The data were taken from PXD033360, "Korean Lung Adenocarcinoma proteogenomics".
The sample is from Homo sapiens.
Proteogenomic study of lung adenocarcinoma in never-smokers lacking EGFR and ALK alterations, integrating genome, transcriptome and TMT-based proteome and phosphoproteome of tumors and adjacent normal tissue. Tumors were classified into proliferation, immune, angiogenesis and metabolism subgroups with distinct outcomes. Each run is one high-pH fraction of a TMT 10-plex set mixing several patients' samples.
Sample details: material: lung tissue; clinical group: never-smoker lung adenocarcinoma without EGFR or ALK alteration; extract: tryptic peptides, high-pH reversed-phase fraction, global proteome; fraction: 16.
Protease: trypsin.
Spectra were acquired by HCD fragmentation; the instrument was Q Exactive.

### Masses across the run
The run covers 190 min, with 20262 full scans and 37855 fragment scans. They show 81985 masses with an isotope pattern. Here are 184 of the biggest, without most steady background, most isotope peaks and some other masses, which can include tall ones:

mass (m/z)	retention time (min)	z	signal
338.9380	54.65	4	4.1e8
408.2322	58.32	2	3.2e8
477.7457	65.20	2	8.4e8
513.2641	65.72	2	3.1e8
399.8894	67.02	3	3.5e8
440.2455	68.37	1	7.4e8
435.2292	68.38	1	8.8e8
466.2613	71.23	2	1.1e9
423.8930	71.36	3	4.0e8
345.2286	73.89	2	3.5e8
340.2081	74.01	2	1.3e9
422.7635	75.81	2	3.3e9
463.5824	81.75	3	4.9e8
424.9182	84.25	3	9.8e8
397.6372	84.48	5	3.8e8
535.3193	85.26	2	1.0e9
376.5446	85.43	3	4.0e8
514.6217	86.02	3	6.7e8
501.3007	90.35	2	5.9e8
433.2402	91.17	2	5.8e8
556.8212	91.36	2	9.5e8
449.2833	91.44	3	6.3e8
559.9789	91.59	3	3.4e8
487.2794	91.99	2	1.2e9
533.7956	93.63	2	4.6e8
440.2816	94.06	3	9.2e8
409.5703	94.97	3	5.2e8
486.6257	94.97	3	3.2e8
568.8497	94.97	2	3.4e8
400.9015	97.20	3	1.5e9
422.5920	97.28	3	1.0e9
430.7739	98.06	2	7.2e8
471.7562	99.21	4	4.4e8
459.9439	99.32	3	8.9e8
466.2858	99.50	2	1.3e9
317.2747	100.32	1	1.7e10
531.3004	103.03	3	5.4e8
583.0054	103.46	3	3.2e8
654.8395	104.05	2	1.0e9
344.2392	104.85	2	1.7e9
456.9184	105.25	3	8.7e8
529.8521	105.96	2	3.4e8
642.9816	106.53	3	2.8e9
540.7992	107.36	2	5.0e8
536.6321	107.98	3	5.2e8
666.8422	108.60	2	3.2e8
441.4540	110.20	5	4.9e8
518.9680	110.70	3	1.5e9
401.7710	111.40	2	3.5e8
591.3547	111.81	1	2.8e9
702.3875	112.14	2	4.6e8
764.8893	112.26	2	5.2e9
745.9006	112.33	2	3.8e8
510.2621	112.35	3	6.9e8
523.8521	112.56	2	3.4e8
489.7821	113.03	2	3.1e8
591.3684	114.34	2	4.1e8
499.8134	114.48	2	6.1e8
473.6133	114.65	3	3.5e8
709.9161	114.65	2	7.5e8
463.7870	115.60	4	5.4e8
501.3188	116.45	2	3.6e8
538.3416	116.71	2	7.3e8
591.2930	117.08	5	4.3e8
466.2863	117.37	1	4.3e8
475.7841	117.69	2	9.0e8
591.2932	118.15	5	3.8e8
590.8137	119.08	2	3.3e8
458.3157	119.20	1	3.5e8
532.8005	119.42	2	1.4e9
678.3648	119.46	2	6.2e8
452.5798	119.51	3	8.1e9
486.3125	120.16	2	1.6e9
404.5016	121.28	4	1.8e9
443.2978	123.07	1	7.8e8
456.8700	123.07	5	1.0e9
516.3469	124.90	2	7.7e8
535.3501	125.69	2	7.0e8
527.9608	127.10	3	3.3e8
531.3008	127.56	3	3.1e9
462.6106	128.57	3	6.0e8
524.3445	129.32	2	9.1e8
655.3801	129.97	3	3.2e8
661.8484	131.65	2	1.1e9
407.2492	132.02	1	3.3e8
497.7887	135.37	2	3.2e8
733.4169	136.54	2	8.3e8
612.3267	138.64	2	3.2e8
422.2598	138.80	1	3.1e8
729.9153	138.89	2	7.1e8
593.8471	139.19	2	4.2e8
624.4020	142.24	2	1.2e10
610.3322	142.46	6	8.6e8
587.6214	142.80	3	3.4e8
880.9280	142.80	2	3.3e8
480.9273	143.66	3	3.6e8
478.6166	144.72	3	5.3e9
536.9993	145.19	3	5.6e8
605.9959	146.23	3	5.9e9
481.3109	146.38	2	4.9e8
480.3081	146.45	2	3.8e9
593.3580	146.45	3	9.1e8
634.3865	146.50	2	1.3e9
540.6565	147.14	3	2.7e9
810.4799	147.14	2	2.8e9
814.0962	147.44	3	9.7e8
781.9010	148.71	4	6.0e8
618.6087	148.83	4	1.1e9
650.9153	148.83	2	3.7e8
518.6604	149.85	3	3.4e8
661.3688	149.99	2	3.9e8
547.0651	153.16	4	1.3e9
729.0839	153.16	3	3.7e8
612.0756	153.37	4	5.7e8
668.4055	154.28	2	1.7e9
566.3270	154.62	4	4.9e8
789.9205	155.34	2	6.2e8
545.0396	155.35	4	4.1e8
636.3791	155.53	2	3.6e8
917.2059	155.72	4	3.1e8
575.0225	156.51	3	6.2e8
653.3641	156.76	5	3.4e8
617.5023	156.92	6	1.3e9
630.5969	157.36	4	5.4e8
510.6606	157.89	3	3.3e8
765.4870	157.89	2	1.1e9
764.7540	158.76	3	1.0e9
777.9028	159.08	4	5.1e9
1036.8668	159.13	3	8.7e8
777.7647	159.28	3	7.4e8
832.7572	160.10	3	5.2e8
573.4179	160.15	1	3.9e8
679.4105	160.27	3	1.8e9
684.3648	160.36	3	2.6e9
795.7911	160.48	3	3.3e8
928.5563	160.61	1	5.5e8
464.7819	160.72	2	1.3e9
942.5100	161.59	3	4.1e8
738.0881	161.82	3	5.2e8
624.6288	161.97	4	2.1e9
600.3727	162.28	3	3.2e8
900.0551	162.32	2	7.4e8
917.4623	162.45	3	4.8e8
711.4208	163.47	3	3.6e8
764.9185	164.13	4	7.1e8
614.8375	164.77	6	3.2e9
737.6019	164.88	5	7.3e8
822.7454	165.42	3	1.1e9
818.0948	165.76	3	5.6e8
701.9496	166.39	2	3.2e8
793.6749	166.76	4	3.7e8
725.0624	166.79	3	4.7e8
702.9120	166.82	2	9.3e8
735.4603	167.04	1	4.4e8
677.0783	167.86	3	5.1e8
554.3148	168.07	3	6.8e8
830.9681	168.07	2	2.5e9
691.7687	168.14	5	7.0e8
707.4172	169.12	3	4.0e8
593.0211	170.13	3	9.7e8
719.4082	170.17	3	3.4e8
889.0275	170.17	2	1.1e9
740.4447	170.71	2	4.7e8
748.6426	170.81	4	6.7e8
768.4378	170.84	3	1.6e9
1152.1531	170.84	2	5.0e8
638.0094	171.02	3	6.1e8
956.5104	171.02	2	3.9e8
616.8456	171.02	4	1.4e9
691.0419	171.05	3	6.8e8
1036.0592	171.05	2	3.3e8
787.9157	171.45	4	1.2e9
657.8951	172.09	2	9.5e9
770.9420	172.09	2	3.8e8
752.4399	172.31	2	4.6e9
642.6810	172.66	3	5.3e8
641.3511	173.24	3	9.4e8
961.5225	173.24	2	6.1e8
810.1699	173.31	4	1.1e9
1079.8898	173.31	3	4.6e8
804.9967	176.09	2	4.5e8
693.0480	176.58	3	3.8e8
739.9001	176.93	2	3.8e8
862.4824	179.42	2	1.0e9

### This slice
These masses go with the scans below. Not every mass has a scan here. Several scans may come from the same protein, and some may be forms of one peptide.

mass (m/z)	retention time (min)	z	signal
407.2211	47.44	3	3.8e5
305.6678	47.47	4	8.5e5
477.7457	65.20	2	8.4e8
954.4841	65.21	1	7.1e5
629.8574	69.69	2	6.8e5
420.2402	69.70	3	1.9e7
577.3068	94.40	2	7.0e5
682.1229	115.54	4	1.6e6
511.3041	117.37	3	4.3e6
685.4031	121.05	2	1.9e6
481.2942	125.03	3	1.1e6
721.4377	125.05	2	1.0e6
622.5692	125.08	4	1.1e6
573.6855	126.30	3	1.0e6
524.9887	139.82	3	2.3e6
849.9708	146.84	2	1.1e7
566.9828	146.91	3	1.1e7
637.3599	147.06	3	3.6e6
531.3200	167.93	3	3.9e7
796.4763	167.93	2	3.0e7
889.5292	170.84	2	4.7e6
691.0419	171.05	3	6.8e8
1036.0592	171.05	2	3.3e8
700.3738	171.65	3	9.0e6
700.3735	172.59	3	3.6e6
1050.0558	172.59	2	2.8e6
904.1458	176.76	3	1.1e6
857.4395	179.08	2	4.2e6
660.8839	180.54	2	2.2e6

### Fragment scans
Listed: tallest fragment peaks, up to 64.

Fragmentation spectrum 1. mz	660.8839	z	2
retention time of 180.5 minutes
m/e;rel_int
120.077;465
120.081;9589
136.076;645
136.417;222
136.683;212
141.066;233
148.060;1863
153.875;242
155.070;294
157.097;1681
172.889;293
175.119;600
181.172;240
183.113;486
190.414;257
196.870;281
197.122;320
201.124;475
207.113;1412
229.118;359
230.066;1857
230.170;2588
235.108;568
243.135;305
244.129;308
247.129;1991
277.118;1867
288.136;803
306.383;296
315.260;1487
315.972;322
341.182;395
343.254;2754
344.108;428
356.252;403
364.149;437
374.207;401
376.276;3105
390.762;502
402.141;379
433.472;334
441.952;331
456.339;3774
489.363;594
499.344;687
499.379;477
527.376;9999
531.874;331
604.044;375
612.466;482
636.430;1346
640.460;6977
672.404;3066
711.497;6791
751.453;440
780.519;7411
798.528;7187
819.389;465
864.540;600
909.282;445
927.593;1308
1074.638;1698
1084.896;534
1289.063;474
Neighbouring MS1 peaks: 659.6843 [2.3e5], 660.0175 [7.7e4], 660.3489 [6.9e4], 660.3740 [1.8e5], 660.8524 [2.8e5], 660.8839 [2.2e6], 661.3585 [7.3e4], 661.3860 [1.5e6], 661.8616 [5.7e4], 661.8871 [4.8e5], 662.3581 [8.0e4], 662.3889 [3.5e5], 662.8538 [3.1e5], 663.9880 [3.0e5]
Peak identities: 148.060 y1 +E, 247.129 y2 +V, 343.254 b1 +(tmt)-I, 456.339 b2 +L, 527.376 b3 +A, 640.460 b4 +L, 711.497 b5 +A, 798.528 b6 +S, 1074.638 b8 +FE, 229.118 y2-H2O, 780.519 b6-H2O, 927.593 b7-H2O, 315.260 a1, 499.379 a3, 612.466 a4, 207.113 SF-CO internal, 235.108 SF internal, 277.118 FE internal, 364.149 SFE internal, 120.081 imm F, 230.170 whole tag
Suggested sequence: (tmt)-ILALASFEVE - 99%
Protein: Protein LZIC (LZIC, Q8WZA0)

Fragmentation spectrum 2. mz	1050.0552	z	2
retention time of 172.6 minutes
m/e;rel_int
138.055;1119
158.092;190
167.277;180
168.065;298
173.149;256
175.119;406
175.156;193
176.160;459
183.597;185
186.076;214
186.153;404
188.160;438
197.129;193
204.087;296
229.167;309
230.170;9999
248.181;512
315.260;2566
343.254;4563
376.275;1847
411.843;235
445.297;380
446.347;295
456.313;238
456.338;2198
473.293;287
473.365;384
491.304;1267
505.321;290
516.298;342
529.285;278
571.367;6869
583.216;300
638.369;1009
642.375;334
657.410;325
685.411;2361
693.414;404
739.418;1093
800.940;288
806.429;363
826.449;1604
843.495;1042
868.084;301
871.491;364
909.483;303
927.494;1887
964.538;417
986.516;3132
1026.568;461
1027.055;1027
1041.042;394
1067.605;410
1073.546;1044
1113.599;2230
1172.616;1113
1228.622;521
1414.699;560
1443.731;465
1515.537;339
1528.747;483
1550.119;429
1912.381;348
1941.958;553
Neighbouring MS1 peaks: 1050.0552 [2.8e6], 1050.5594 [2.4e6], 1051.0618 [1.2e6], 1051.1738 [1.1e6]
Peak identities: 376.275 y1 +K(tmt), 491.304 y2 +S(fo), 638.369 y3 +F, 739.418 y4 +T, 826.449 y5 +S, 927.494 y6 +T, 1026.568 y7 +V, 1113.599 y8 +S, 1228.622 y9 +D, 1414.699 y10 +W, 1528.747 y11 +N, 343.254 b1 +(tmt)-L, 456.338 b2 +L, 571.367 b3 +D, 685.411 b4 +N, 871.491 b5 +W, 986.516 b6 +D, 1073.546 b7 +S, 1172.616 b8 +V, 473.293 y2-H2O, 909.483 y6-H2O, 1443.731 b11-H2O, 315.260 a1, 657.410 a4, 843.495 a5, 1041.042 precursor-H2O^2, 230.170 whole tag
Suggested sequence: (tmt)-LLDNWDSVTSTFS(fo)K(tmt) - 90%
Protein: Apolipoprotein A-I (APOA1, P02647)

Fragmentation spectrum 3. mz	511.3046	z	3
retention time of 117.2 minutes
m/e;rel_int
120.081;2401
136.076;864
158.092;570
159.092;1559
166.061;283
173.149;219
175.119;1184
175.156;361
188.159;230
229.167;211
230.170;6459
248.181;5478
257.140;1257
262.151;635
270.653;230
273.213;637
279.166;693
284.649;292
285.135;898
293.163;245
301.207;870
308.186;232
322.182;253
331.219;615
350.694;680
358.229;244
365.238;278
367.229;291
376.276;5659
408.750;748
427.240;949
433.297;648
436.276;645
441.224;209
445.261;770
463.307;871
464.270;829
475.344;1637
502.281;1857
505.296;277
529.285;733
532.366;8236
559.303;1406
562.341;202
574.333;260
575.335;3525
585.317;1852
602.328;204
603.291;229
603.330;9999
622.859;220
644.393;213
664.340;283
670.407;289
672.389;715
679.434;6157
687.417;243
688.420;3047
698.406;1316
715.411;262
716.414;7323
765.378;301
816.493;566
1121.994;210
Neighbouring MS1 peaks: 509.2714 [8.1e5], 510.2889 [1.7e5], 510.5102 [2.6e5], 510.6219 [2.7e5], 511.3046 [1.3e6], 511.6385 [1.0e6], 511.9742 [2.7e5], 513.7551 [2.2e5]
Peak identities: 376.276 y1 +K(tmt), 475.344 y2 +V, 532.366 y3 +G, 679.434 y4 +F, 816.493 y5 +H, 408.750 y5^2, 331.219 b1 +(tmt)-T, 445.261 b2 +N, 502.281 b3 +G, 603.330 b4 +T, 716.414 b5 +I, 427.240 b6^2 +H, 529.285 b8^2 +FG, 585.317 b4-H2O, 698.406 b5-H2O, 575.335 a4, 688.420 a5, 505.296 precursor-H2O^3, 257.140 HF-CO internal, 285.135 HF internal, 441.224 HFGV internal, 120.081 imm F, 230.170 whole tag
Suggested sequence: (tmt)-TNGTIHFGVK(tmt) - 99%
Protein: Sterile alpha motif domain-containing protein 9-like (SAMD9L, Q8IVG5) (or a close relative)

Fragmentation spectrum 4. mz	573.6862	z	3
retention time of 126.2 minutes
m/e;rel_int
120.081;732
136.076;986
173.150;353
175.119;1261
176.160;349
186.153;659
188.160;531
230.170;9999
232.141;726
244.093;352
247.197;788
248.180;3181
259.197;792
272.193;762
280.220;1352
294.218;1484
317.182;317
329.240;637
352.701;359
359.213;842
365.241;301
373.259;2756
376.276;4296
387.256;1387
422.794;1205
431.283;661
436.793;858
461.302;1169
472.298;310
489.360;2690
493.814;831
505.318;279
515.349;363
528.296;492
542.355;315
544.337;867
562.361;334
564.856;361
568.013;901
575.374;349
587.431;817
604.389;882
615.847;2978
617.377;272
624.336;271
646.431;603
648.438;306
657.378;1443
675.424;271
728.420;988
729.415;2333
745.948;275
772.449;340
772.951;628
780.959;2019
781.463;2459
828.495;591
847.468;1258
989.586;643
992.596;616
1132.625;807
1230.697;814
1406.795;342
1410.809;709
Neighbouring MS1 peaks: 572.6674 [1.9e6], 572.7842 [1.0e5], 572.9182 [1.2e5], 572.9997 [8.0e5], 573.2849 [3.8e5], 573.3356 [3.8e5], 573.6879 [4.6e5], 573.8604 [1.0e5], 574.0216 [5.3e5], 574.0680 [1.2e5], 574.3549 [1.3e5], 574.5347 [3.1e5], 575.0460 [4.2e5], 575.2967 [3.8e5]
Peak identities: 376.276 y1 +K(tmt), 489.360 y2 +L, 604.389 y3 +D, 847.468 y5 +NE, 1132.625 y7 +WV, 587.431 b1 +(tmt)-K(tmt), 294.218 b1^2, 387.256 b2^2 +W, 436.793 b3^2 +V, 493.814 b4^2 +N, 1230.697 b6 +ED, 615.847 b6^2, 568.013 precursor-NH3^3, 230.170 whole tag
Suggested sequence: (tmt)-K(tmt)WVNEDLK(tmt) - 99%
Protein: Sterile alpha motif domain-containing protein 9-like (SAMD9L, Q8IVG5)

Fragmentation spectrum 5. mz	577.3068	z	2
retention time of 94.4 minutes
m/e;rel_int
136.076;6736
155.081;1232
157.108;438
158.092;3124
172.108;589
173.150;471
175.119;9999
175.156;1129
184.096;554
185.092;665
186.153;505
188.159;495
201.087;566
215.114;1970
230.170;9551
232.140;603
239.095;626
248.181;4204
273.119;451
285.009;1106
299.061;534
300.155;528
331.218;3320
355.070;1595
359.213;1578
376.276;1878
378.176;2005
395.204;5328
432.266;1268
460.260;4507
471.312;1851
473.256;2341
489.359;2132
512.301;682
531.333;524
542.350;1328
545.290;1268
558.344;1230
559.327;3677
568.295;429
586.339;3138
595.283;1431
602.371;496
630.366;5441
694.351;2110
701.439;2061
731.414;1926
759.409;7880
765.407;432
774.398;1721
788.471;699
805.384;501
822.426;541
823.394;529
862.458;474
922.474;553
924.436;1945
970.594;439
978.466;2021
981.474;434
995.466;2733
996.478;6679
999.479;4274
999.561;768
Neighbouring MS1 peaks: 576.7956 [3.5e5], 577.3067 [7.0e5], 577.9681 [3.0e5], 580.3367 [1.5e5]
Peak identities: 175.119 y1 +R, 232.140 y2 +G, 395.204 y3 +Y, 595.283 y5 +AE, 694.351 y6 +V, 823.394 y7 +E, 331.218 b1 +(tmt)-T, 460.260 b2 +E, 559.327 b3 +V, 630.366 b4 +A, 759.409 b5 +E, 922.474 b6 +Y, 157.108 y1-H2O, 158.092 y1-NH3, 215.114 y2-NH3, 378.176 y3-NH3, 805.384 y7-H2O, 432.266 a2, 531.333 a3, 602.371 a4, 731.414 a5, 568.295 precursor-H2O^2, 201.087 AE internal, 300.155 EVA internal, 136.076 imm Y, 230.170 whole tag
Suggested sequence: (tmt)-TEVAEYGR - 99%
Protein: Sterile alpha motif domain-containing protein 9-like (SAMD9L, Q8IVG5)

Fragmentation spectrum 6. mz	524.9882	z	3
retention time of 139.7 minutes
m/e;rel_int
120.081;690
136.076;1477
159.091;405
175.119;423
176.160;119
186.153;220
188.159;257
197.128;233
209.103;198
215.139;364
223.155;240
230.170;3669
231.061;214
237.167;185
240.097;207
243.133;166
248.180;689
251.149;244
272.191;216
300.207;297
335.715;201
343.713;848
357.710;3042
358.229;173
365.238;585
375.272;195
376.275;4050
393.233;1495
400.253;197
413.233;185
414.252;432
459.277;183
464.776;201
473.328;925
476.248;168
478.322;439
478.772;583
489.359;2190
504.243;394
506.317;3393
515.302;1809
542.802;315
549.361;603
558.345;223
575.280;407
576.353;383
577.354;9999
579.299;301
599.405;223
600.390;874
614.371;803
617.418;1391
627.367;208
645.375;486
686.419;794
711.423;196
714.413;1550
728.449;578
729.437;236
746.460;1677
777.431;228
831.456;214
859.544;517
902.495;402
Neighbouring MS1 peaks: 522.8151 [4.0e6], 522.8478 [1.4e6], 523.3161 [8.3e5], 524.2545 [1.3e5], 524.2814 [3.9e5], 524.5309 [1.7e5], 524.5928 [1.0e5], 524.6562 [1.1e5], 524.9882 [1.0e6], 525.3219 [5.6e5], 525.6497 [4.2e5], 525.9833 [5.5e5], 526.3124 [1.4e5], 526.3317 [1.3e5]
Peak identities: 376.275 y1 +K(tmt), 489.359 y2 +L, 617.418 y3 +Q, 746.460 y4 +E, 859.544 y5 +L, 393.233 b1 +(tmt)-Y, 506.317 b2 +L, 577.354 b3 +A, 714.413 b4 +H, 357.710 b4^2, 414.252 b5^2 +L, 478.772 b6^2 +E, 542.802 b7^2 +Q, 599.405 y3-H2O, 600.390 y3-NH3, 728.449 y4-H2O, 729.437 y4-NH3, 365.238 a1, 478.322 a2, 549.361 a3, 686.419 a4, 209.103 AH internal, 215.139 LE-CO internal, 223.155 HL-CO internal, 243.133 LE internal, 251.149 HL internal, 136.076 imm Y, 230.170 whole tag
Suggested sequence: (tmt)-YLAHLEQLK(tmt) - 99%
Protein: Guanylate-binding protein 2 (GBP2, P32456)

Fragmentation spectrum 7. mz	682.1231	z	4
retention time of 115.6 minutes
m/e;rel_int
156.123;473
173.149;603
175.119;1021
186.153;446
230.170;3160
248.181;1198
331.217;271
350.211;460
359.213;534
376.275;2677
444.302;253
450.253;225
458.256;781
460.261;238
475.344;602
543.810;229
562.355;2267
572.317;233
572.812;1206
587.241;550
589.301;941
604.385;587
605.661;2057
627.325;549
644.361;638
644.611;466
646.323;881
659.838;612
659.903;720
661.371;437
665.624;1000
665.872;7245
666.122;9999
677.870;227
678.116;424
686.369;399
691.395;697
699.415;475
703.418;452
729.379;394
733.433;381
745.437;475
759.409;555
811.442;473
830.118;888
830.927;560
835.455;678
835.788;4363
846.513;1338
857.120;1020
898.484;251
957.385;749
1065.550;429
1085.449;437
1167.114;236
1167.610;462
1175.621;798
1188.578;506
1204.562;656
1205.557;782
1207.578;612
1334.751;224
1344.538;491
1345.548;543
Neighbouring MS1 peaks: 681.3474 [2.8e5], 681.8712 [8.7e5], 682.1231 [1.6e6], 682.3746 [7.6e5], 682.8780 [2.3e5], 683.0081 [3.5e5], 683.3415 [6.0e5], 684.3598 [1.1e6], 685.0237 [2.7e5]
Peak identities: 376.275 y1 +K(tmt), 475.344 y2 +V, 604.385 y3 +E, 733.433 y4 +E, 846.513 y5 +L, 659.903 y7^2 +K(tmt)D, 703.418 y8^2 +S, 359.213 b1 +(tmt)-E, 460.261 b2 +T, 589.301 b3 +E, 646.323 b4 +G, 759.409 b5 +L, 458.256 b6^2 +R, 898.484 b6-NH3, 331.217 a1, 665.872 precursor-CH4SO^4, 230.170 whole tag, 666.122 precursor-CH4SO^4+i
Suggested sequence: (tmt)-ETEGLRQEM(ox)SK(tmt)DLEEVK(tmt) picked at isotope +1 - 99%
Protein: Apolipoprotein A-I (APOA1, P02647)

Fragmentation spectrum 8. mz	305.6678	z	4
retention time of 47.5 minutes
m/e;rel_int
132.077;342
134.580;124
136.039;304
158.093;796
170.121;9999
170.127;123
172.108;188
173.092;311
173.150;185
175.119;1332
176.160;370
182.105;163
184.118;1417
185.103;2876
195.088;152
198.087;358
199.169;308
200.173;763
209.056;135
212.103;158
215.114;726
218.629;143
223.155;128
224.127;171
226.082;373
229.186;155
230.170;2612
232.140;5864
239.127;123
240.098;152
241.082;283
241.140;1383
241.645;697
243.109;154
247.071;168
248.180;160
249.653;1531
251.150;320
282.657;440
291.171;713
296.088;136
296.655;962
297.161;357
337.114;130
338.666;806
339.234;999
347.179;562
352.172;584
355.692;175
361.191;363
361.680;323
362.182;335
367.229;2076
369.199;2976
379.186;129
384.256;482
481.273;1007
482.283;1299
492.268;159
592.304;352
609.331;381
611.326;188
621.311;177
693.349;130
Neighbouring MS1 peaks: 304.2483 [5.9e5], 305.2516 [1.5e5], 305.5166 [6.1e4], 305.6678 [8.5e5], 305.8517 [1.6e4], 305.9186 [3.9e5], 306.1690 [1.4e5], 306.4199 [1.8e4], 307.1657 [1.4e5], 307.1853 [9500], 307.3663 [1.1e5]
Peak identities: 175.119 y1 +R, 232.140 y2 +G, 369.199 y3 +H, 185.103 y3^2, 482.283 y4 +L, 241.645 y4^2, 611.326 y5 +E, 367.229 b1 +(tmt)-H, 184.118 b1^2, 481.273 b2 +N, 241.140 b2^2, 609.331 b3 +Q, 158.093 y1-NH3, 215.114 y2-NH3, 352.172 y3-NH3, 297.161 y5-H2O^2, 361.191 y6-H2O^2, 361.680 y6-NH3^2, 592.304 b3-NH3, 296.655 b3-NH3^2, 339.234 a1, 195.088 HG internal, 223.155 LH-CO internal, 243.109 NQ internal, 251.150 LH internal, 230.170 whole tag
Suggested sequence: (tmt)-HNQELHGR - 99%
Protein: TRIO and F-actin-binding protein (TRIOBP, Q9H2D6)

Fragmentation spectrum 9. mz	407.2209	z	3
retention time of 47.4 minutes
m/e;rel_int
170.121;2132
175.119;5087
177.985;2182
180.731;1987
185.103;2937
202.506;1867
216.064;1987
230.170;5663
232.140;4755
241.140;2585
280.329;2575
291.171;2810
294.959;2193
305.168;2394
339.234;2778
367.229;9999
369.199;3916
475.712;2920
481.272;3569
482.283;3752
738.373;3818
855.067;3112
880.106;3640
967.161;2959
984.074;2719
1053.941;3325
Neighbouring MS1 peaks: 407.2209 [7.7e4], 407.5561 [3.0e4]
The same neutral mass as scan 8, at another charge and at about the same time. Recurring here: that scan's b1, b2, b2^2, y1, y2, y3, y3^2 and y4.
Peak identities: 175.119 y1 +R, 232.140 y2 +G, 369.199 y3 +H, 185.103 y3^2, 482.283 y4 +L, 367.229 b1 +(tmt)-H, 481.272 b2 +N, 241.140 b2^2, 305.168 b3^2 +Q, 738.373 b4 +E, 339.234 a1, 230.170 whole tag
Suggested sequence: (tmt)-HNQELHGR - 99%
Protein: TRIO and F-actin-binding protein (TRIOBP, Q9H2D6)

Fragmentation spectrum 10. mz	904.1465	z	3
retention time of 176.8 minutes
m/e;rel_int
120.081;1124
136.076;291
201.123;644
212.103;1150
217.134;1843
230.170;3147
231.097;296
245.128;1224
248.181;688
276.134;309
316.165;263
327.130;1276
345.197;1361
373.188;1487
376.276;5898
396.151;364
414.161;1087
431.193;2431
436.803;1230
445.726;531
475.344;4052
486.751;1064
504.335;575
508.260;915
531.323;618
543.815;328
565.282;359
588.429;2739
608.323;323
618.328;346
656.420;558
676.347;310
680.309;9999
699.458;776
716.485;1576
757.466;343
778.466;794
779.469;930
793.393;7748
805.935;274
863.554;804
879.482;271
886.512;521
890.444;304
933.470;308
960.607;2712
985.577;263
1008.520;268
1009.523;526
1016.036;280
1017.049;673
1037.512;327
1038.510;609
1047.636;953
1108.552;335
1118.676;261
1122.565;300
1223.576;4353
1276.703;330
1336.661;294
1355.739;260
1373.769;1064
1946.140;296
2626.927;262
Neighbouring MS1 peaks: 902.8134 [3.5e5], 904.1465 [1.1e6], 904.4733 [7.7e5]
Peak identities: 376.276 y1 +K(tmt), 475.344 y2 +V, 588.429 y3 +I, 716.485 y4 +Q, 863.554 y5 +F, 960.607 y6 +P, 1047.636 y7 +S, 1276.703 y9 +ND, 1373.769 y10 +P, 345.197 b1 +(tmt)-D, 508.260 b2 +Y, 565.282 b3 +G, 680.309 b4 +D, 793.393 b5 +L, 890.444 b6 +P, 1037.512 b7 +F, 1108.552 b8 +A, 1223.576 b9 +D, 1336.661 b10 +I, 699.458 y4-NH3, 1355.739 y10-H2O, 1009.523 a7, 212.103 PN internal, 217.134 PF-CO internal, 245.128 PF internal, 276.134 FQ internal, 316.165 PFA internal, 327.130 PND internal, 373.188 PFQ internal, 414.161 PNDS internal, 431.193 PFAD internal, 120.081 imm F, 136.076 imm Y, 230.170 whole tag, 1038.510 b7+i
Suggested sequence: (tmt)-DYGDLPFADIPNDSPFQIVK(tmt) picked at isotope +1 - 99%
Protein: Arginase-1 (ARG1, P05089)

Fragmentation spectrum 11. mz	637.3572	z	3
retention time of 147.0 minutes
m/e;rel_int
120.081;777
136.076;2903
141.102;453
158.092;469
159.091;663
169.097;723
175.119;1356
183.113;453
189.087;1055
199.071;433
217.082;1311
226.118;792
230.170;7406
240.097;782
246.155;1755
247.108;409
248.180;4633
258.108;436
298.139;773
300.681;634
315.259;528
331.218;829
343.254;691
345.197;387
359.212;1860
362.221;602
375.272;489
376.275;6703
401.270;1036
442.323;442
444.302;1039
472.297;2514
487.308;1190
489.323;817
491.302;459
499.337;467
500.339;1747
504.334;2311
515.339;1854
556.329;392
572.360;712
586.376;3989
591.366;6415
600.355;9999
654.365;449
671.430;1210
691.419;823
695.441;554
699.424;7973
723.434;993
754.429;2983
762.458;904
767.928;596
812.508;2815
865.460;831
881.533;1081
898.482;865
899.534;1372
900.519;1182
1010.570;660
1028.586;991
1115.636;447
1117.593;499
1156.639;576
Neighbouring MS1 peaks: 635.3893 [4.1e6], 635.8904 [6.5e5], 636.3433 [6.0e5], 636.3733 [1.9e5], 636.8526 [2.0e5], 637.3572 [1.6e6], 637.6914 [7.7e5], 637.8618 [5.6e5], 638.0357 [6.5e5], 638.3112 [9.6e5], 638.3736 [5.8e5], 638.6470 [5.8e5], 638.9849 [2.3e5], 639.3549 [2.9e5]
Peak identities: 376.275 y1 +K(tmt), 504.334 y2 +Q, 591.366 y3 +S, 754.429 y4 +Y, 359.212 b1 +(tmt)-E, 472.297 b2 +L, 600.355 b3 +Q, 699.424 b4 +V, 812.508 b5 +L, 899.534 b6 +S, 1028.586 b7 +E, 1156.639 b8 +Q, 487.308 y2-NH3, 865.460 y5-NH3, 881.533 b6-H2O, 1010.570 b7-H2O, 331.218 a1, 444.302 a2, 572.360 a3, 671.430 a4, 189.087 SE-CO internal, 199.071 SE-H2O internal, 217.082 SE internal, 240.097 EQ-H2O internal, 258.108 EQ internal, 136.076 imm Y, 230.170 whole tag
Suggested sequence: (tmt)-ELQVLSEQYSQK(tmt) - 99%
Protein: TRIO and F-actin-binding protein (TRIOBP, Q9H2D6)

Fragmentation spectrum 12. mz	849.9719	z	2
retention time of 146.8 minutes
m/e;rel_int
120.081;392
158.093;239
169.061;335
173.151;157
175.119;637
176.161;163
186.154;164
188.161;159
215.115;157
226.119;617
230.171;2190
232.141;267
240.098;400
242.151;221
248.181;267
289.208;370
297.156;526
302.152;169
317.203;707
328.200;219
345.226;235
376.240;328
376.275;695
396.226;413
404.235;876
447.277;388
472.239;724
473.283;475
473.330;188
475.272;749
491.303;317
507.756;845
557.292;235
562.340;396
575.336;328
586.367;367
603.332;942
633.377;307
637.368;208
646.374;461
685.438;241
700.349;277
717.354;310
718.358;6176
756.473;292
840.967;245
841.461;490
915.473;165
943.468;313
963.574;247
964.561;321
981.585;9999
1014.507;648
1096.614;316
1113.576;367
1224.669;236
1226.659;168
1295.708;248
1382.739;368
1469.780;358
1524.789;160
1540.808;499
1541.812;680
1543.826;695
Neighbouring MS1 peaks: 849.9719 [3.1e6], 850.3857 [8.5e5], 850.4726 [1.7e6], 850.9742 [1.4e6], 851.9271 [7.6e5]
Peak identities: 175.119 y1 +R, 232.141 y2 +G, 345.226 y3 +L, 473.283 y5 +GA, 586.367 y6 +L, 685.438 y7 +V, 756.473 y8 +A, 981.585 y10 +PQ, 1096.614 y11 +D, 1224.669 y12 +Q, 1295.708 y13 +A, 1382.739 y14 +S, 317.203 b1 +(tmt)-S, 404.235 b2 +S, 475.272 b3 +A, 603.332 b4 +Q, 718.358 b5 +D, 943.468 b7 +PQ, 1014.507 b8 +A, 1113.576 b9 +V, 1226.659 b10 +L, 158.093 y1-NH3, 215.115 y2-NH3, 328.200 y3-NH3, 964.561 y10-NH3, 700.349 b5-H2O, 289.208 a1, 376.240 a2, 447.277 a3, 575.336 a4, 915.473 a7, 840.967 precursor-H2O^2, 841.461 precursor-NH3^2, 226.119 PQ internal, 242.151 LGA internal, 297.156 PQA internal, 396.226 PQAV internal, 230.171 whole tag
Suggested sequence: (tmt)-SSAQDPQAVLGALGR - 99%
Protein: Valine--tRNA ligase (VARS1, P26640)

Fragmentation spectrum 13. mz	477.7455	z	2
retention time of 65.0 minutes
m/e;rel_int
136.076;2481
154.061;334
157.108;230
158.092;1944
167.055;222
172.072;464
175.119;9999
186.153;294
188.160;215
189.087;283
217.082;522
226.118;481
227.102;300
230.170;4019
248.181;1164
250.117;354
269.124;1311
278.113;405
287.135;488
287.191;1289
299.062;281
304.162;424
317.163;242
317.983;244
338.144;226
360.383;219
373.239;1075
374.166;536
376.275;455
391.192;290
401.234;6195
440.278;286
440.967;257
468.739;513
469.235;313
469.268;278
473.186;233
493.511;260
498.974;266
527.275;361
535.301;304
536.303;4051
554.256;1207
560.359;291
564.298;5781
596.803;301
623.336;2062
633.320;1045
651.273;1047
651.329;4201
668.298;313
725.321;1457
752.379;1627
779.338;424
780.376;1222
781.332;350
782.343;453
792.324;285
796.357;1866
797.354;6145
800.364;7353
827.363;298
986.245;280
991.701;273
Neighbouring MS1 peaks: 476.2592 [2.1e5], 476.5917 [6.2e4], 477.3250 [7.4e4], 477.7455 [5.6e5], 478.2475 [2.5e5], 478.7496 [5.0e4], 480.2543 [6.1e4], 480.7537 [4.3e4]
Peak identities: 175.119 y1 +R, 304.162 y2 +E, 391.192 y3 +S, 554.256 y4 +Y, 401.234 b3 +IRM, 564.298 b4 +Y, 651.329 b5 +S, 780.376 b6 +E, 157.108 y1-H2O, 158.092 y1-NH3, 287.135 y2-NH3, 374.166 y3-NH3, 269.124 y4-NH3^2, 633.320 b5-H2O, 317.163 b5-H2O^2, 373.239 a3, 536.303 a4, 623.336 a5, 752.379 a6, 468.739 precursor-H2O^2, 469.235 precursor-NH3^2, 189.087 SE-CO internal, 217.082 SE internal, 136.076 imm Y
Suggested sequence: IRMYSER - 85% / anything else - 15%
Protein: Ubiquitin-protein ligase E3A (UBE3A, Q05086)

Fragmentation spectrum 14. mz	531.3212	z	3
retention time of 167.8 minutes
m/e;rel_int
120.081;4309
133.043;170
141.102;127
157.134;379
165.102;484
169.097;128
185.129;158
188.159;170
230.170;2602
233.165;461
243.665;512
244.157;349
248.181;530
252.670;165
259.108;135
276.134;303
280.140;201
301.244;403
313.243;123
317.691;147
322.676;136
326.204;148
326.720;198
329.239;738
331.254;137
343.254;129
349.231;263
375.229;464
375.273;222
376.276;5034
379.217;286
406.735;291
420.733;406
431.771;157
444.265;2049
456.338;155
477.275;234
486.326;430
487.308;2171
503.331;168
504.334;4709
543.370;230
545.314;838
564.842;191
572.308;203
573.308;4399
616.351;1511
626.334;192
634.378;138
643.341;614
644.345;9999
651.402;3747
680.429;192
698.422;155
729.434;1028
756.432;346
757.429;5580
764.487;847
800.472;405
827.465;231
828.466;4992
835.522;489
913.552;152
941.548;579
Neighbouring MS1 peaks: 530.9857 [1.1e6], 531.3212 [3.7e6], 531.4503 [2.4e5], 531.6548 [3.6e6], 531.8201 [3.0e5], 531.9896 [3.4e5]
Peak identities: 376.276 y1 +K(tmt), 504.334 y2 +Q, 252.670 y2^2, 651.402 y3 +F, 326.204 y3^2, 764.487 y4 +L, 835.522 y5 +A, 329.239 b1 +(tmt)-V, 444.265 b2 +D, 573.308 b3 +E, 644.345 b4 +A, 757.429 b5 +I, 828.466 b6 +A, 941.548 b7 +L, 486.326 y2-H2O, 487.308 y2-NH3, 244.157 y2-NH3^2, 634.378 y3-NH3, 317.691 y3-NH3^2, 626.334 b4-H2O, 301.244 a1, 545.314 a3, 616.351 a4, 729.434 a5, 800.472 a6, 913.552 a7, 157.134 AI-CO internal, 185.129 AI internal, 276.134 FQ internal, 120.081 imm F, 230.170 whole tag
Suggested sequence: (tmt)-VDEAIALFQK(tmt) - 99%
Protein: Valine--tRNA ligase (VARS1, P26640)

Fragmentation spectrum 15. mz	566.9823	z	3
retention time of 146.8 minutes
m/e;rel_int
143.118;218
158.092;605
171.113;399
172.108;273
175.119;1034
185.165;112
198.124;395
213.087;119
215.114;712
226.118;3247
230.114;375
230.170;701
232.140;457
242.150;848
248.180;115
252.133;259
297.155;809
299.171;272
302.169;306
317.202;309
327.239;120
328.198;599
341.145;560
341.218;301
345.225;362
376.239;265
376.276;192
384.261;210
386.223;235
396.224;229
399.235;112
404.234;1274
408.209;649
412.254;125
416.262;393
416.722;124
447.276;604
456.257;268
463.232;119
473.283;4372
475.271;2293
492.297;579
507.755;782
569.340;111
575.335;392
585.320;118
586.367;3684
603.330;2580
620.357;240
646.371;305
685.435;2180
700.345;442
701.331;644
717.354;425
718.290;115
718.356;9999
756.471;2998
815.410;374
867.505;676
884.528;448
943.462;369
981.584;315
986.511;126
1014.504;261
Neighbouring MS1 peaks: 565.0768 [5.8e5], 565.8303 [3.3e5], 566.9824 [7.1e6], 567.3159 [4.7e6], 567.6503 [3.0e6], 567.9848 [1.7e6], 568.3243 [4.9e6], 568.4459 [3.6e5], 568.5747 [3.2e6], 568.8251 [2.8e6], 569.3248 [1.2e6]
Same neutral mass as scan 12, at another charge and at about the same time. The peaks in common include scan 12's y1, y2, y3, y5, y6, y7, y8 and y10.
Peak identities: 175.119 y1 +R, 232.140 y2 +G, 345.225 y3 +L, 416.262 y4 +A, 473.283 y5 +G, 586.367 y6 +L, 685.435 y7 +V, 756.471 y8 +A, 884.528 y9 +Q, 981.584 y10 +P, 317.202 b1 +(tmt)-S, 404.234 b2 +S, 475.271 b3 +A, 603.330 b4 +Q, 718.356 b5 +D, 815.410 b6 +P, 943.462 b7 +Q, 1014.504 b8 +A, 158.092 y1-NH3, 215.114 y2-NH3, 328.198 y3-NH3, 399.235 y4-NH3, 456.257 y5-NH3, 569.340 y6-NH3, 867.505 y9-NH3, 386.223 b2-H2O, 585.320 b4-H2O, 700.345 b5-H2O, 701.331 b5-NH3, 376.239 a2, 447.276 a3, 575.335 a4, 986.511 a8, 143.118 AV-CO internal, 171.113 AV internal, 198.124 PQ-CO internal, 213.087 DP internal, 226.118 PQ internal, 242.150 LGA internal, 297.155 PQA internal, 299.171 QAV internal, 341.145 QDP internal, 341.218 AVLG internal, 396.224 PQAV internal, 412.254 QAVL internal, 230.170 whole tag
Suggested sequence: (tmt)-SSAQDPQAVLGALGR - 99%
Protein: Valine--tRNA ligase (VARS1, P26640)

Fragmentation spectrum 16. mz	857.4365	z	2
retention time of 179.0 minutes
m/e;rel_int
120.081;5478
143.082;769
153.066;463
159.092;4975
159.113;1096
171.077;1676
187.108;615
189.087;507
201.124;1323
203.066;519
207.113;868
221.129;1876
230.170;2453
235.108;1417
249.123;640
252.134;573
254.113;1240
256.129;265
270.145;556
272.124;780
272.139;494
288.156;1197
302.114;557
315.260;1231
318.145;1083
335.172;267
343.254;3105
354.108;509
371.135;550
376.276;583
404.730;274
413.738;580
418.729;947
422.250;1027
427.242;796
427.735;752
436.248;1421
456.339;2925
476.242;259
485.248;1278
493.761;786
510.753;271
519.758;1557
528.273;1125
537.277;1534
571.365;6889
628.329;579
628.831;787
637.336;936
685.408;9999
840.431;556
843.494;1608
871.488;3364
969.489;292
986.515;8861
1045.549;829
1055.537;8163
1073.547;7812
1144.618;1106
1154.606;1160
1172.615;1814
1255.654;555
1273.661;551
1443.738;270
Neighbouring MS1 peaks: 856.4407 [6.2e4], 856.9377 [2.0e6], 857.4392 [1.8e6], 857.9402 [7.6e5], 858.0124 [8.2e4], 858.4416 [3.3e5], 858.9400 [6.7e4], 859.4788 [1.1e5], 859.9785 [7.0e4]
Compared with scan 2, this peptide measures about 385.24 Da lighter. The peaks in common include that scan's b1, b2, b3, b4, b5, b6, b7 and b8.
Peak identities: 343.254 b1 +(tmt)-L, 456.339 b2 +L, 571.365 b3 +D, 685.408 b4 +N, 871.488 b5 +W, 986.515 b6 +D, 1073.547 b7 +S, 1172.615 b8 +V, 1273.661 b9 +T, 235.108 y2-H2O, 969.489 b6-NH3, 1055.537 b7-H2O, 1154.606 b8-H2O, 1255.654 b9-H2O, 1443.738 b11-H2O, 315.260 a1, 843.494 a5, 1045.549 a7, 1144.618 a8, 159.113 SV-CO internal, 171.077 TS-H2O internal, 187.108 SV internal, 189.087 TS internal, 201.124 VT internal, 203.066 DS internal, 221.129 TF-CO internal, 249.123 TF internal, 270.145 SVT-H2O internal, 288.156 SVT internal, 302.114 WD internal, 120.081 imm F, 159.092 imm W, 230.170 whole tag
Suggested sequence: (tmt)-LLDNWDSVTSTFS - 90%
Protein: Apolipoprotein A-I (APOA1, P02647)

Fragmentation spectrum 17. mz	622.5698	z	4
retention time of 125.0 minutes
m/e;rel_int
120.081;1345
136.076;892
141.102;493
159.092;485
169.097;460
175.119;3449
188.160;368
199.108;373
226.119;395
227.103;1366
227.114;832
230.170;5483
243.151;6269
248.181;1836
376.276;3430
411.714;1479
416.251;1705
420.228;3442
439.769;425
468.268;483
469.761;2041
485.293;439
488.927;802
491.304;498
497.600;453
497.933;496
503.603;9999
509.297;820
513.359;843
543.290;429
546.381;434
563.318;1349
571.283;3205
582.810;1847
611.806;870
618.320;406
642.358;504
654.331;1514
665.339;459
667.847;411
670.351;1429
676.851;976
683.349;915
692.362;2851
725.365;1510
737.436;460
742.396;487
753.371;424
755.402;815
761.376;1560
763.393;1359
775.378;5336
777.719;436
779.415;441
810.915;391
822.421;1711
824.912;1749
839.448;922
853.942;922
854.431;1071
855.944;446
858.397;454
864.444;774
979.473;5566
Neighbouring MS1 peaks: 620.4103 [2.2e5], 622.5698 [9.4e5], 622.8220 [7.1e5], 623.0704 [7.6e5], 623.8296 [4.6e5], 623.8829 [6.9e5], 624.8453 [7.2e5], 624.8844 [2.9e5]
Peak identities: 175.119 y1 +R, 485.293 y4 +GPR, 243.151 y4^2, 742.396 y7 +AGE, 839.448 y8 +P, 420.228 y8^2, 469.761 y9^2 +V, 582.810 y11^2 +PE, 503.603 y14^3 +SRT, 416.251 b1 +(tmt)-W, 563.318 b2 +F, 692.362 b3 +E, 763.393 b4 +A, 864.444 b5 +T, 979.473 b6 +D, 611.806 b8^2 +SR, 775.378 b11^2 +TPE, 824.912 b12^2 +V, 468.268 y4-NH3, 654.331 y6-NH3, 725.365 y7-NH3, 822.421 y8-NH3, 411.714 y8-NH3^2, 854.431 y16-NH3^2, 141.102 PA-CO internal, 169.097 PA internal, 199.108 TP internal, 226.119 PAG internal, 227.103 PE internal, 120.081 imm F, 159.092 imm W, 230.170 whole tag
Suggested sequence: (tmt)-WFEATDSRTPEVPAGEGPRR - 99%
Protein: TRIO and F-actin-binding protein (TRIOBP, Q9H2D6)

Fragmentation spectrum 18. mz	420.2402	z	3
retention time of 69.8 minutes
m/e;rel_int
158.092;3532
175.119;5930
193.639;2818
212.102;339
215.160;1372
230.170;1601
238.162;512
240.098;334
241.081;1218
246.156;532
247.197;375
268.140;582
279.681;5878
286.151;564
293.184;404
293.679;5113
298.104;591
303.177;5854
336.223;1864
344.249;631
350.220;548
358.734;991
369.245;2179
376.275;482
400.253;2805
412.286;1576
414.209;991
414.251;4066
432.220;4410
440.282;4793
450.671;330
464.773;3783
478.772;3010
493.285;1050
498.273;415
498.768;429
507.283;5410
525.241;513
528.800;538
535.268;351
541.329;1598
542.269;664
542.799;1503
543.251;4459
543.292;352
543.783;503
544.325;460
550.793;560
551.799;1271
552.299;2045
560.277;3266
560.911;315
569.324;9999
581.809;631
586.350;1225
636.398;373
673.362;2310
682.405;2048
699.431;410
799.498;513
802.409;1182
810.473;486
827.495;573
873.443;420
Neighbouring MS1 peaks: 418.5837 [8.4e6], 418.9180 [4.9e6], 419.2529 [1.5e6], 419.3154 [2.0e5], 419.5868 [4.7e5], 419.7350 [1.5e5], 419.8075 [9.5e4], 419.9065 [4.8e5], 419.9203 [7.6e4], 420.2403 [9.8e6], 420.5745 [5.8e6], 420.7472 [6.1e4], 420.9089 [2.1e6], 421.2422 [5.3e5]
Peak identities: 175.119 y1 +R, 246.156 y2 +A, 303.177 y3 +G, 432.220 y4 +E, 560.277 y5 +Q, 673.362 y6 +L, 802.409 y7 +E, 268.140 y7^3, 873.443 y8 +A, 193.639 b1^2 +(tmt)-R, 586.350 b3 +AE, 293.679 b3^2, 699.431 b4 +L, 350.220 b4^2, 827.495 b5 +Q, 414.251 b5^2, 478.772 b6^2 +E, 507.283 b7^2 +G, 542.799 b8^2 +A, 158.092 y1-NH3, 286.151 y3-NH3, 414.209 y4-H2O, 542.269 y5-H2O, 543.251 y5-NH3, 440.282 b2-NH3, 569.324 b3-NH3, 682.405 b4-NH3, 810.473 b5-NH3, 498.273 b7-H2O^2, 498.768 b7-NH3^2, 799.498 a5, 230.170 whole tag
Suggested sequence: (tmt)-RAELQEGAR - 99%
Protein: Apolipoprotein A-I (APOA1, P02647)

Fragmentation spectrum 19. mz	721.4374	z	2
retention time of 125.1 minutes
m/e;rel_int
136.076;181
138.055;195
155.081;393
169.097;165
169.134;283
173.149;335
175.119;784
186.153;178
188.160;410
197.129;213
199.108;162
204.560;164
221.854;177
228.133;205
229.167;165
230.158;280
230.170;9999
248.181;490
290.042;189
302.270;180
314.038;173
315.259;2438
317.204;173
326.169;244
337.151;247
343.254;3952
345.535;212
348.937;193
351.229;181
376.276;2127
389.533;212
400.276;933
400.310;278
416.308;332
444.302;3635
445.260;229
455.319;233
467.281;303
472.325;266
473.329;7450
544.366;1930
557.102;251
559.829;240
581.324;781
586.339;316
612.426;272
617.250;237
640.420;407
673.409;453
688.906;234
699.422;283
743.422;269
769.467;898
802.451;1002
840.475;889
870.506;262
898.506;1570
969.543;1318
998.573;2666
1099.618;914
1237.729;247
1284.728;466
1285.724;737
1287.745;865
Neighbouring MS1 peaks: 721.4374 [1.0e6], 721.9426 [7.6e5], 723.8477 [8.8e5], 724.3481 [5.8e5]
Peak identities: 376.276 y1 +K(tmt), 473.329 y2 +P, 544.366 y3 +A, 673.409 y4 +E, 802.451 y5 +E, 998.573 y7 +PV, 1099.618 y8 +T, 343.254 b1 +(tmt)-L, 444.302 b2 +T, 640.420 b4 +PV, 769.467 b5 +E, 898.506 b6 +E, 969.543 b7 +A, 455.319 y2-H2O, 315.259 a1, 416.308 a2, 612.426 a4, 169.097 AP internal, 169.134 PV-CO internal, 197.129 PV internal, 199.108 TP internal, 326.169 PVE internal, 230.170 whole tag
Suggested sequence: (tmt)-LTPVEEAPK(tmt) - 99%
Protein: Rho GDP-dissociation inhibitor 2 (ARHGDIB, P52566) (or a close relative)

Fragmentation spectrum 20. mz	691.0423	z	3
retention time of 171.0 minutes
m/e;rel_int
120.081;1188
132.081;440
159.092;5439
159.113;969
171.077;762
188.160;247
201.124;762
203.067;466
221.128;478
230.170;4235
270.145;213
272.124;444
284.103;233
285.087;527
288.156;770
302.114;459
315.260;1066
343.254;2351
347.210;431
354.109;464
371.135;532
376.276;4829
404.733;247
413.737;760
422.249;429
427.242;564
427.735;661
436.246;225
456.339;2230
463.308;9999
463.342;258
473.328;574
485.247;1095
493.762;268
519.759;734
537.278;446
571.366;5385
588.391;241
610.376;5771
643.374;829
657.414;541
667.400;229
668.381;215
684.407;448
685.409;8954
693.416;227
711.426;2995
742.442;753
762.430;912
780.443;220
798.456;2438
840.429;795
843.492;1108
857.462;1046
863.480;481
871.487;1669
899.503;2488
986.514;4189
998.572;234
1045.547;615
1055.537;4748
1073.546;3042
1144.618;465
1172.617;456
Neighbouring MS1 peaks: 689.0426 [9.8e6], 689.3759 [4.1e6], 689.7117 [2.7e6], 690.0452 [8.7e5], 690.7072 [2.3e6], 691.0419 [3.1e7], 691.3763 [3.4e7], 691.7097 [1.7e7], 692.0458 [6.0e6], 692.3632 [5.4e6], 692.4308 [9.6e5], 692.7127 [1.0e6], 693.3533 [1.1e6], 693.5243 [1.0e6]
Relative to scan 2, the neutral mass is about 27.99 Da lighter. The peaks in common include scan 2's b2, b3, b4, b5, b6, b7, b8 and y1. Moved by the same mass: that scan's y2 to 463.308, y3 to 610.376, y4 to 711.426, y5 to 798.456, y6 to 899.503.
Peak identities: 376.276 y1 +K(tmt), 463.308 y2 +S, 610.376 y3 +F, 711.426 y4 +T, 798.456 y5 +S, 899.503 y6 +T, 998.572 y7 +V, 343.254 b1 +(tmt)-L, 456.339 b2 +L, 571.366 b3 +D, 685.409 b4 +N, 871.487 b5 +W, 986.514 b6 +D, 1073.546 b7 +S, 1172.617 b8 +V, 693.416 y4-H2O, 347.210 y4-H2O^2, 780.443 y5-H2O, 667.400 b4-H2O, 668.381 b4-NH3, 1055.537 b7-H2O, 315.260 a1, 657.414 a4, 843.492 a5, 1045.547 a7, 1144.618 a8, 201.124 VT internal, 203.067 DS internal, 270.145 SVT-H2O internal, 288.156 SVT internal, 302.114 WD internal, 120.081 imm F, 159.092 imm W, 230.170 whole tag
Suggested sequence: (tmt)-LLDNWDSVTSTFSK(tmt) - 99%
Protein: Apolipoprotein A-I (APOA1, P02647)

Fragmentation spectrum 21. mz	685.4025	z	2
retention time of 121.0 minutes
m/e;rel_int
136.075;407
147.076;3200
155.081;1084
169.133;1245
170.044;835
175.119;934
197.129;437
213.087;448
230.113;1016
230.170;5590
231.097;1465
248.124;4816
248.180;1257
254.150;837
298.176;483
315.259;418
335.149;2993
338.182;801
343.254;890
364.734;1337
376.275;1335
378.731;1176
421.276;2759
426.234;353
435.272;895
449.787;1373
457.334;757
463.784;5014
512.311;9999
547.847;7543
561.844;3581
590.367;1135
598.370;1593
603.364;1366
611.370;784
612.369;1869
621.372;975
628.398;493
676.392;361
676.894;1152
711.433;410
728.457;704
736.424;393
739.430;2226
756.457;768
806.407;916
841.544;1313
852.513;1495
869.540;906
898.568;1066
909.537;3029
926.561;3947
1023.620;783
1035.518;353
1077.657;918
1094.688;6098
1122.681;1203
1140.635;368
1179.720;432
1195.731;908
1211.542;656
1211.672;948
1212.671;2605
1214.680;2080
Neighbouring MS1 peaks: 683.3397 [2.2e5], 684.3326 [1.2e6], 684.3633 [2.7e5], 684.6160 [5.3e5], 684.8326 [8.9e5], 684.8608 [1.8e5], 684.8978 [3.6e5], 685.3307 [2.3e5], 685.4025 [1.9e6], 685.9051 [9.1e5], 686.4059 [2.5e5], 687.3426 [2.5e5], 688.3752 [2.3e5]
Peak identities: 147.076 y1 +Q, 248.124 y2 +T, 343.254 b1 +(tmt)-L, 628.398 b3 +RE, 756.457 b4 +Q, 869.540 b5 +L, 435.272 b5^2, 926.561 b6 +G, 463.784 b6^2, 1023.620 b7 +P, 512.311 b7^2, 1122.681 b8 +V, 561.844 b8^2, 612.369 b9^2 +T, 230.113 y2-H2O, 231.097 y2-NH3, 426.234 y4-H2O, 611.370 b3-NH3, 739.430 b4-NH3, 852.513 b5-NH3, 909.537 b6-NH3, 603.364 b9-H2O^2, 315.259 a1, 728.457 a4, 841.544 a5, 898.568 a6, 1094.688 a8, 676.392 precursor-H2O^2, 676.894 precursor-NH3^2, 155.081 GP internal, 169.133 PV-CO internal, 197.129 PV internal, 254.150 GPV internal, 298.176 PVT internal, 230.170 whole tag
Suggested sequence: (tmt)-LREQLGPVTQ - 99%
Protein: Apolipoprotein A-I (APOA1, P02647)

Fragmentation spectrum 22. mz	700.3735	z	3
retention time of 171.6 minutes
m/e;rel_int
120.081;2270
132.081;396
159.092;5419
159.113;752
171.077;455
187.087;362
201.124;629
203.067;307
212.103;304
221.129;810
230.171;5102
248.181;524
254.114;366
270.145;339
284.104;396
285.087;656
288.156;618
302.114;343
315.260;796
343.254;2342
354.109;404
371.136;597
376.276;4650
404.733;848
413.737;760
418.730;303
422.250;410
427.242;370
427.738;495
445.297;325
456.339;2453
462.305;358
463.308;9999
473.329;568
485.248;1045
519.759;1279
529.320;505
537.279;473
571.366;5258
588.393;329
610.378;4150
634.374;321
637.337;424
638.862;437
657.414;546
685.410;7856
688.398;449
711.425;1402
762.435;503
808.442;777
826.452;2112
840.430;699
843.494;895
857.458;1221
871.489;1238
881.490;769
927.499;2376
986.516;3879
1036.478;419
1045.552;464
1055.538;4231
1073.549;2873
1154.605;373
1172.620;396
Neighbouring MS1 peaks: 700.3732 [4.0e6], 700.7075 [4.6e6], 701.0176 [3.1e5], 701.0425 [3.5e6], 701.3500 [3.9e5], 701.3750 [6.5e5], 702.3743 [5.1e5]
Same neutral mass as scan 2, at another charge. A modification may sit on another residue here, which would move the fragments between the two sites. Shared peaks include scan 2's b4, b5, b6, b7, b8, y1, y5 and y6.
Peak identities: 376.276 y1 +K(tmt), 463.308 y2 +S, 610.378 y3 +F, 711.425 y4 +T, 826.452 y5 +S(fo), 927.499 y6 +T, 343.254 b1 +(tmt)-L, 456.339 b2 +L, 571.366 b3 +D, 685.410 b4 +N, 871.489 b5 +W, 986.516 b6 +D, 1073.549 b7 +S, 1172.620 b8 +V, 445.297 y2-H2O, 808.442 y5-H2O, 1055.538 b7-H2O, 1154.605 b8-H2O, 315.260 a1, 657.414 a4, 843.494 a5, 1045.552 a7, 201.124 VT internal, 203.067 DS internal, 270.145 SVT-H2O internal, 288.156 SVT internal, 302.114 WD internal, 120.081 imm F, 159.092 imm W, 230.171 whole tag
Suggested sequence: (tmt)-LLDNWDSVTS(fo)TFSK(tmt) - 90%
Protein: Apolipoprotein A-I (APOA1, P02647)

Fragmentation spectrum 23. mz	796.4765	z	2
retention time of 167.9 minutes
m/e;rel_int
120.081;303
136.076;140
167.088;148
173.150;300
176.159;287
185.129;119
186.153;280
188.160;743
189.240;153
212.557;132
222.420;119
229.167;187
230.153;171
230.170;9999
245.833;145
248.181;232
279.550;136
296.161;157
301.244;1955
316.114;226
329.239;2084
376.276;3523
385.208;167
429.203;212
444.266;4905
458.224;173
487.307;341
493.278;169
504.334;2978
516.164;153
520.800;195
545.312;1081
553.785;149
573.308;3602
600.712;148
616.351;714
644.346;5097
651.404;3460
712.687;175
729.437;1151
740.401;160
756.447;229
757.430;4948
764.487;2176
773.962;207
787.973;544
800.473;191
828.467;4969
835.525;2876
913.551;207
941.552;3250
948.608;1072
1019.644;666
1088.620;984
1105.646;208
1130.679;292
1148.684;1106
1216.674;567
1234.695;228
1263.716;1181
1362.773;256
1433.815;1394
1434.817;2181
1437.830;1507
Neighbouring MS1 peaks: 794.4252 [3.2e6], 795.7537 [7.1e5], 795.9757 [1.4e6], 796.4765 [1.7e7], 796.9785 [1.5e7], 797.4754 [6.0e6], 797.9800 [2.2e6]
The same neutral mass as scan 14, in a different charge state and at about the same time. The peaks in common include that scan's b5, b6, b7, y1, y2, y3, y4 and y5.
Peak identities: 376.276 y1 +K(tmt), 504.334 y2 +Q, 651.404 y3 +F, 764.487 y4 +L, 835.525 y5 +A, 948.608 y6 +I, 1019.644 y7 +A, 1148.684 y8 +E, 1263.716 y9 +D, 329.239 b1 +(tmt)-V, 444.266 b2 +D, 573.308 b3 +E, 644.346 b4 +A, 757.430 b5 +I, 828.467 b6 +A, 941.552 b7 +L, 1088.620 b8 +F, 1216.674 b9 +Q, 487.307 y2-NH3, 1130.679 y8-H2O, 301.244 a1, 545.312 a3, 616.351 a4, 729.437 a5, 800.473 a6, 913.551 a7, 185.129 AI internal, 316.114 DEA internal, 385.208 EAIA internal, 120.081 imm F, 230.170 whole tag
Suggested sequence: (tmt)-VDEAIALFQK(tmt) - 99%
Protein: Valine--tRNA ligase (VARS1, P26640)

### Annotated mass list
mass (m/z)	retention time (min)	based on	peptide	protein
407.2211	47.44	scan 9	(tmt)-HNQELHGR	TRIOBP
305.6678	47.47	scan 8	(tmt)-HNQELHGR	TRIOBP
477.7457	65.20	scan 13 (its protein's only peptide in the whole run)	IRMYSER	UBE3A (rests on one peptide)
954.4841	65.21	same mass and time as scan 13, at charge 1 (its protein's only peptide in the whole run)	IRMYSER	UBE3A (rests on one peptide)
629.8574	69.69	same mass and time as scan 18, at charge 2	(tmt)-RAELQEGAR	APOA1
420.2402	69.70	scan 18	(tmt)-RAELQEGAR	APOA1
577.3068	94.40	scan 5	(tmt)-TEVAEYGR	SAMD9L
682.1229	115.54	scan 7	(tmt)-ETEGLRQEM(ox)SK(tmt)DLEEVK(tmt) picked at isotope +1	APOA1
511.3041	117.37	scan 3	(tmt)-TNGTIHFGVK(tmt)	SAMD9L (or a close relative)
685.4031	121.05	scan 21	(tmt)-LREQLGPVTQ	APOA1
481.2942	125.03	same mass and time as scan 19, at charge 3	(tmt)-LTPVEEAPK(tmt)	ARHGDIB (or a close relative)
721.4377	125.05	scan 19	(tmt)-LTPVEEAPK(tmt)	ARHGDIB (or a close relative)
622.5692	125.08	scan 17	(tmt)-WFEATDSRTPEVPAGEGPRR	TRIOBP
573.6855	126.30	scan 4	(tmt)-K(tmt)WVNEDLK(tmt)	SAMD9L
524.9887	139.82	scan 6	(tmt)-YLAHLEQLK(tmt)	GBP2
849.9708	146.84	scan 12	(tmt)-SSAQDPQAVLGALGR	VARS1
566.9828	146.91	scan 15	(tmt)-SSAQDPQAVLGALGR	VARS1
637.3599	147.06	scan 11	(tmt)-ELQVLSEQYSQK(tmt)	TRIOBP
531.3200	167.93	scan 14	(tmt)-VDEAIALFQK(tmt)	VARS1
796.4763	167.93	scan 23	(tmt)-VDEAIALFQK(tmt)	VARS1
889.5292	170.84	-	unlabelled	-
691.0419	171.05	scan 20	(tmt)-LLDNWDSVTSTFSK(tmt)	APOA1
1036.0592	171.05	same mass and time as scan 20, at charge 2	(tmt)-LLDNWDSVTSTFSK(tmt)	APOA1
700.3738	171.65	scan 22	(tmt)-LLDNWDSVTS(fo)TFSK(tmt)	APOA1
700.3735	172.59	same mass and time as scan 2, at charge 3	(tmt)-LLDNWDSVTSTFS(fo)K(tmt)	APOA1
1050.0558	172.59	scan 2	(tmt)-LLDNWDSVTSTFS(fo)K(tmt)	APOA1
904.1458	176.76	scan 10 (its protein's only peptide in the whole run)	(tmt)-DYGDLPFADIPNDSPFQIVK(tmt) picked at isotope +1	ARG1 (rests on one peptide)
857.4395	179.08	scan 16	(tmt)-LLDNWDSVTSTFS	APOA1
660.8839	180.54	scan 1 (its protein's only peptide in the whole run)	(tmt)-ILALASFEVE	LZIC (rests on one peptide)

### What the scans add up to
- Scans 2, 7, 16, 18, 20, 21 and 22: 5 peptides of Apolipoprotein A-I (APOA1, P02647). These scans cover residues 70-93, 102-118 and 147-155 of its 267 residues.
- Scans 3, 4 and 5: 3 peptides of Sterile alpha motif domain-containing protein 9-like (SAMD9L, Q8IVG5). These scans cover residues 21-28, 233-242 and 974-981 of its 1584 residues. 1 of the peptides could also come from a close relative.
- Scans 8, 9, 11 and 17: 3 peptides of TRIO and F-actin-binding protein (TRIOBP, Q9H2D6). These scans cover residues 1989-2008, 2201-2212 and 2243-2250 of its 2365 residues.
- Scans 12, 14, 15 and 23: 2 peptides of Valine--tRNA ligase (VARS1, P26640). These scans cover residues 123-137 and 1253-1262 of its 1264 residues.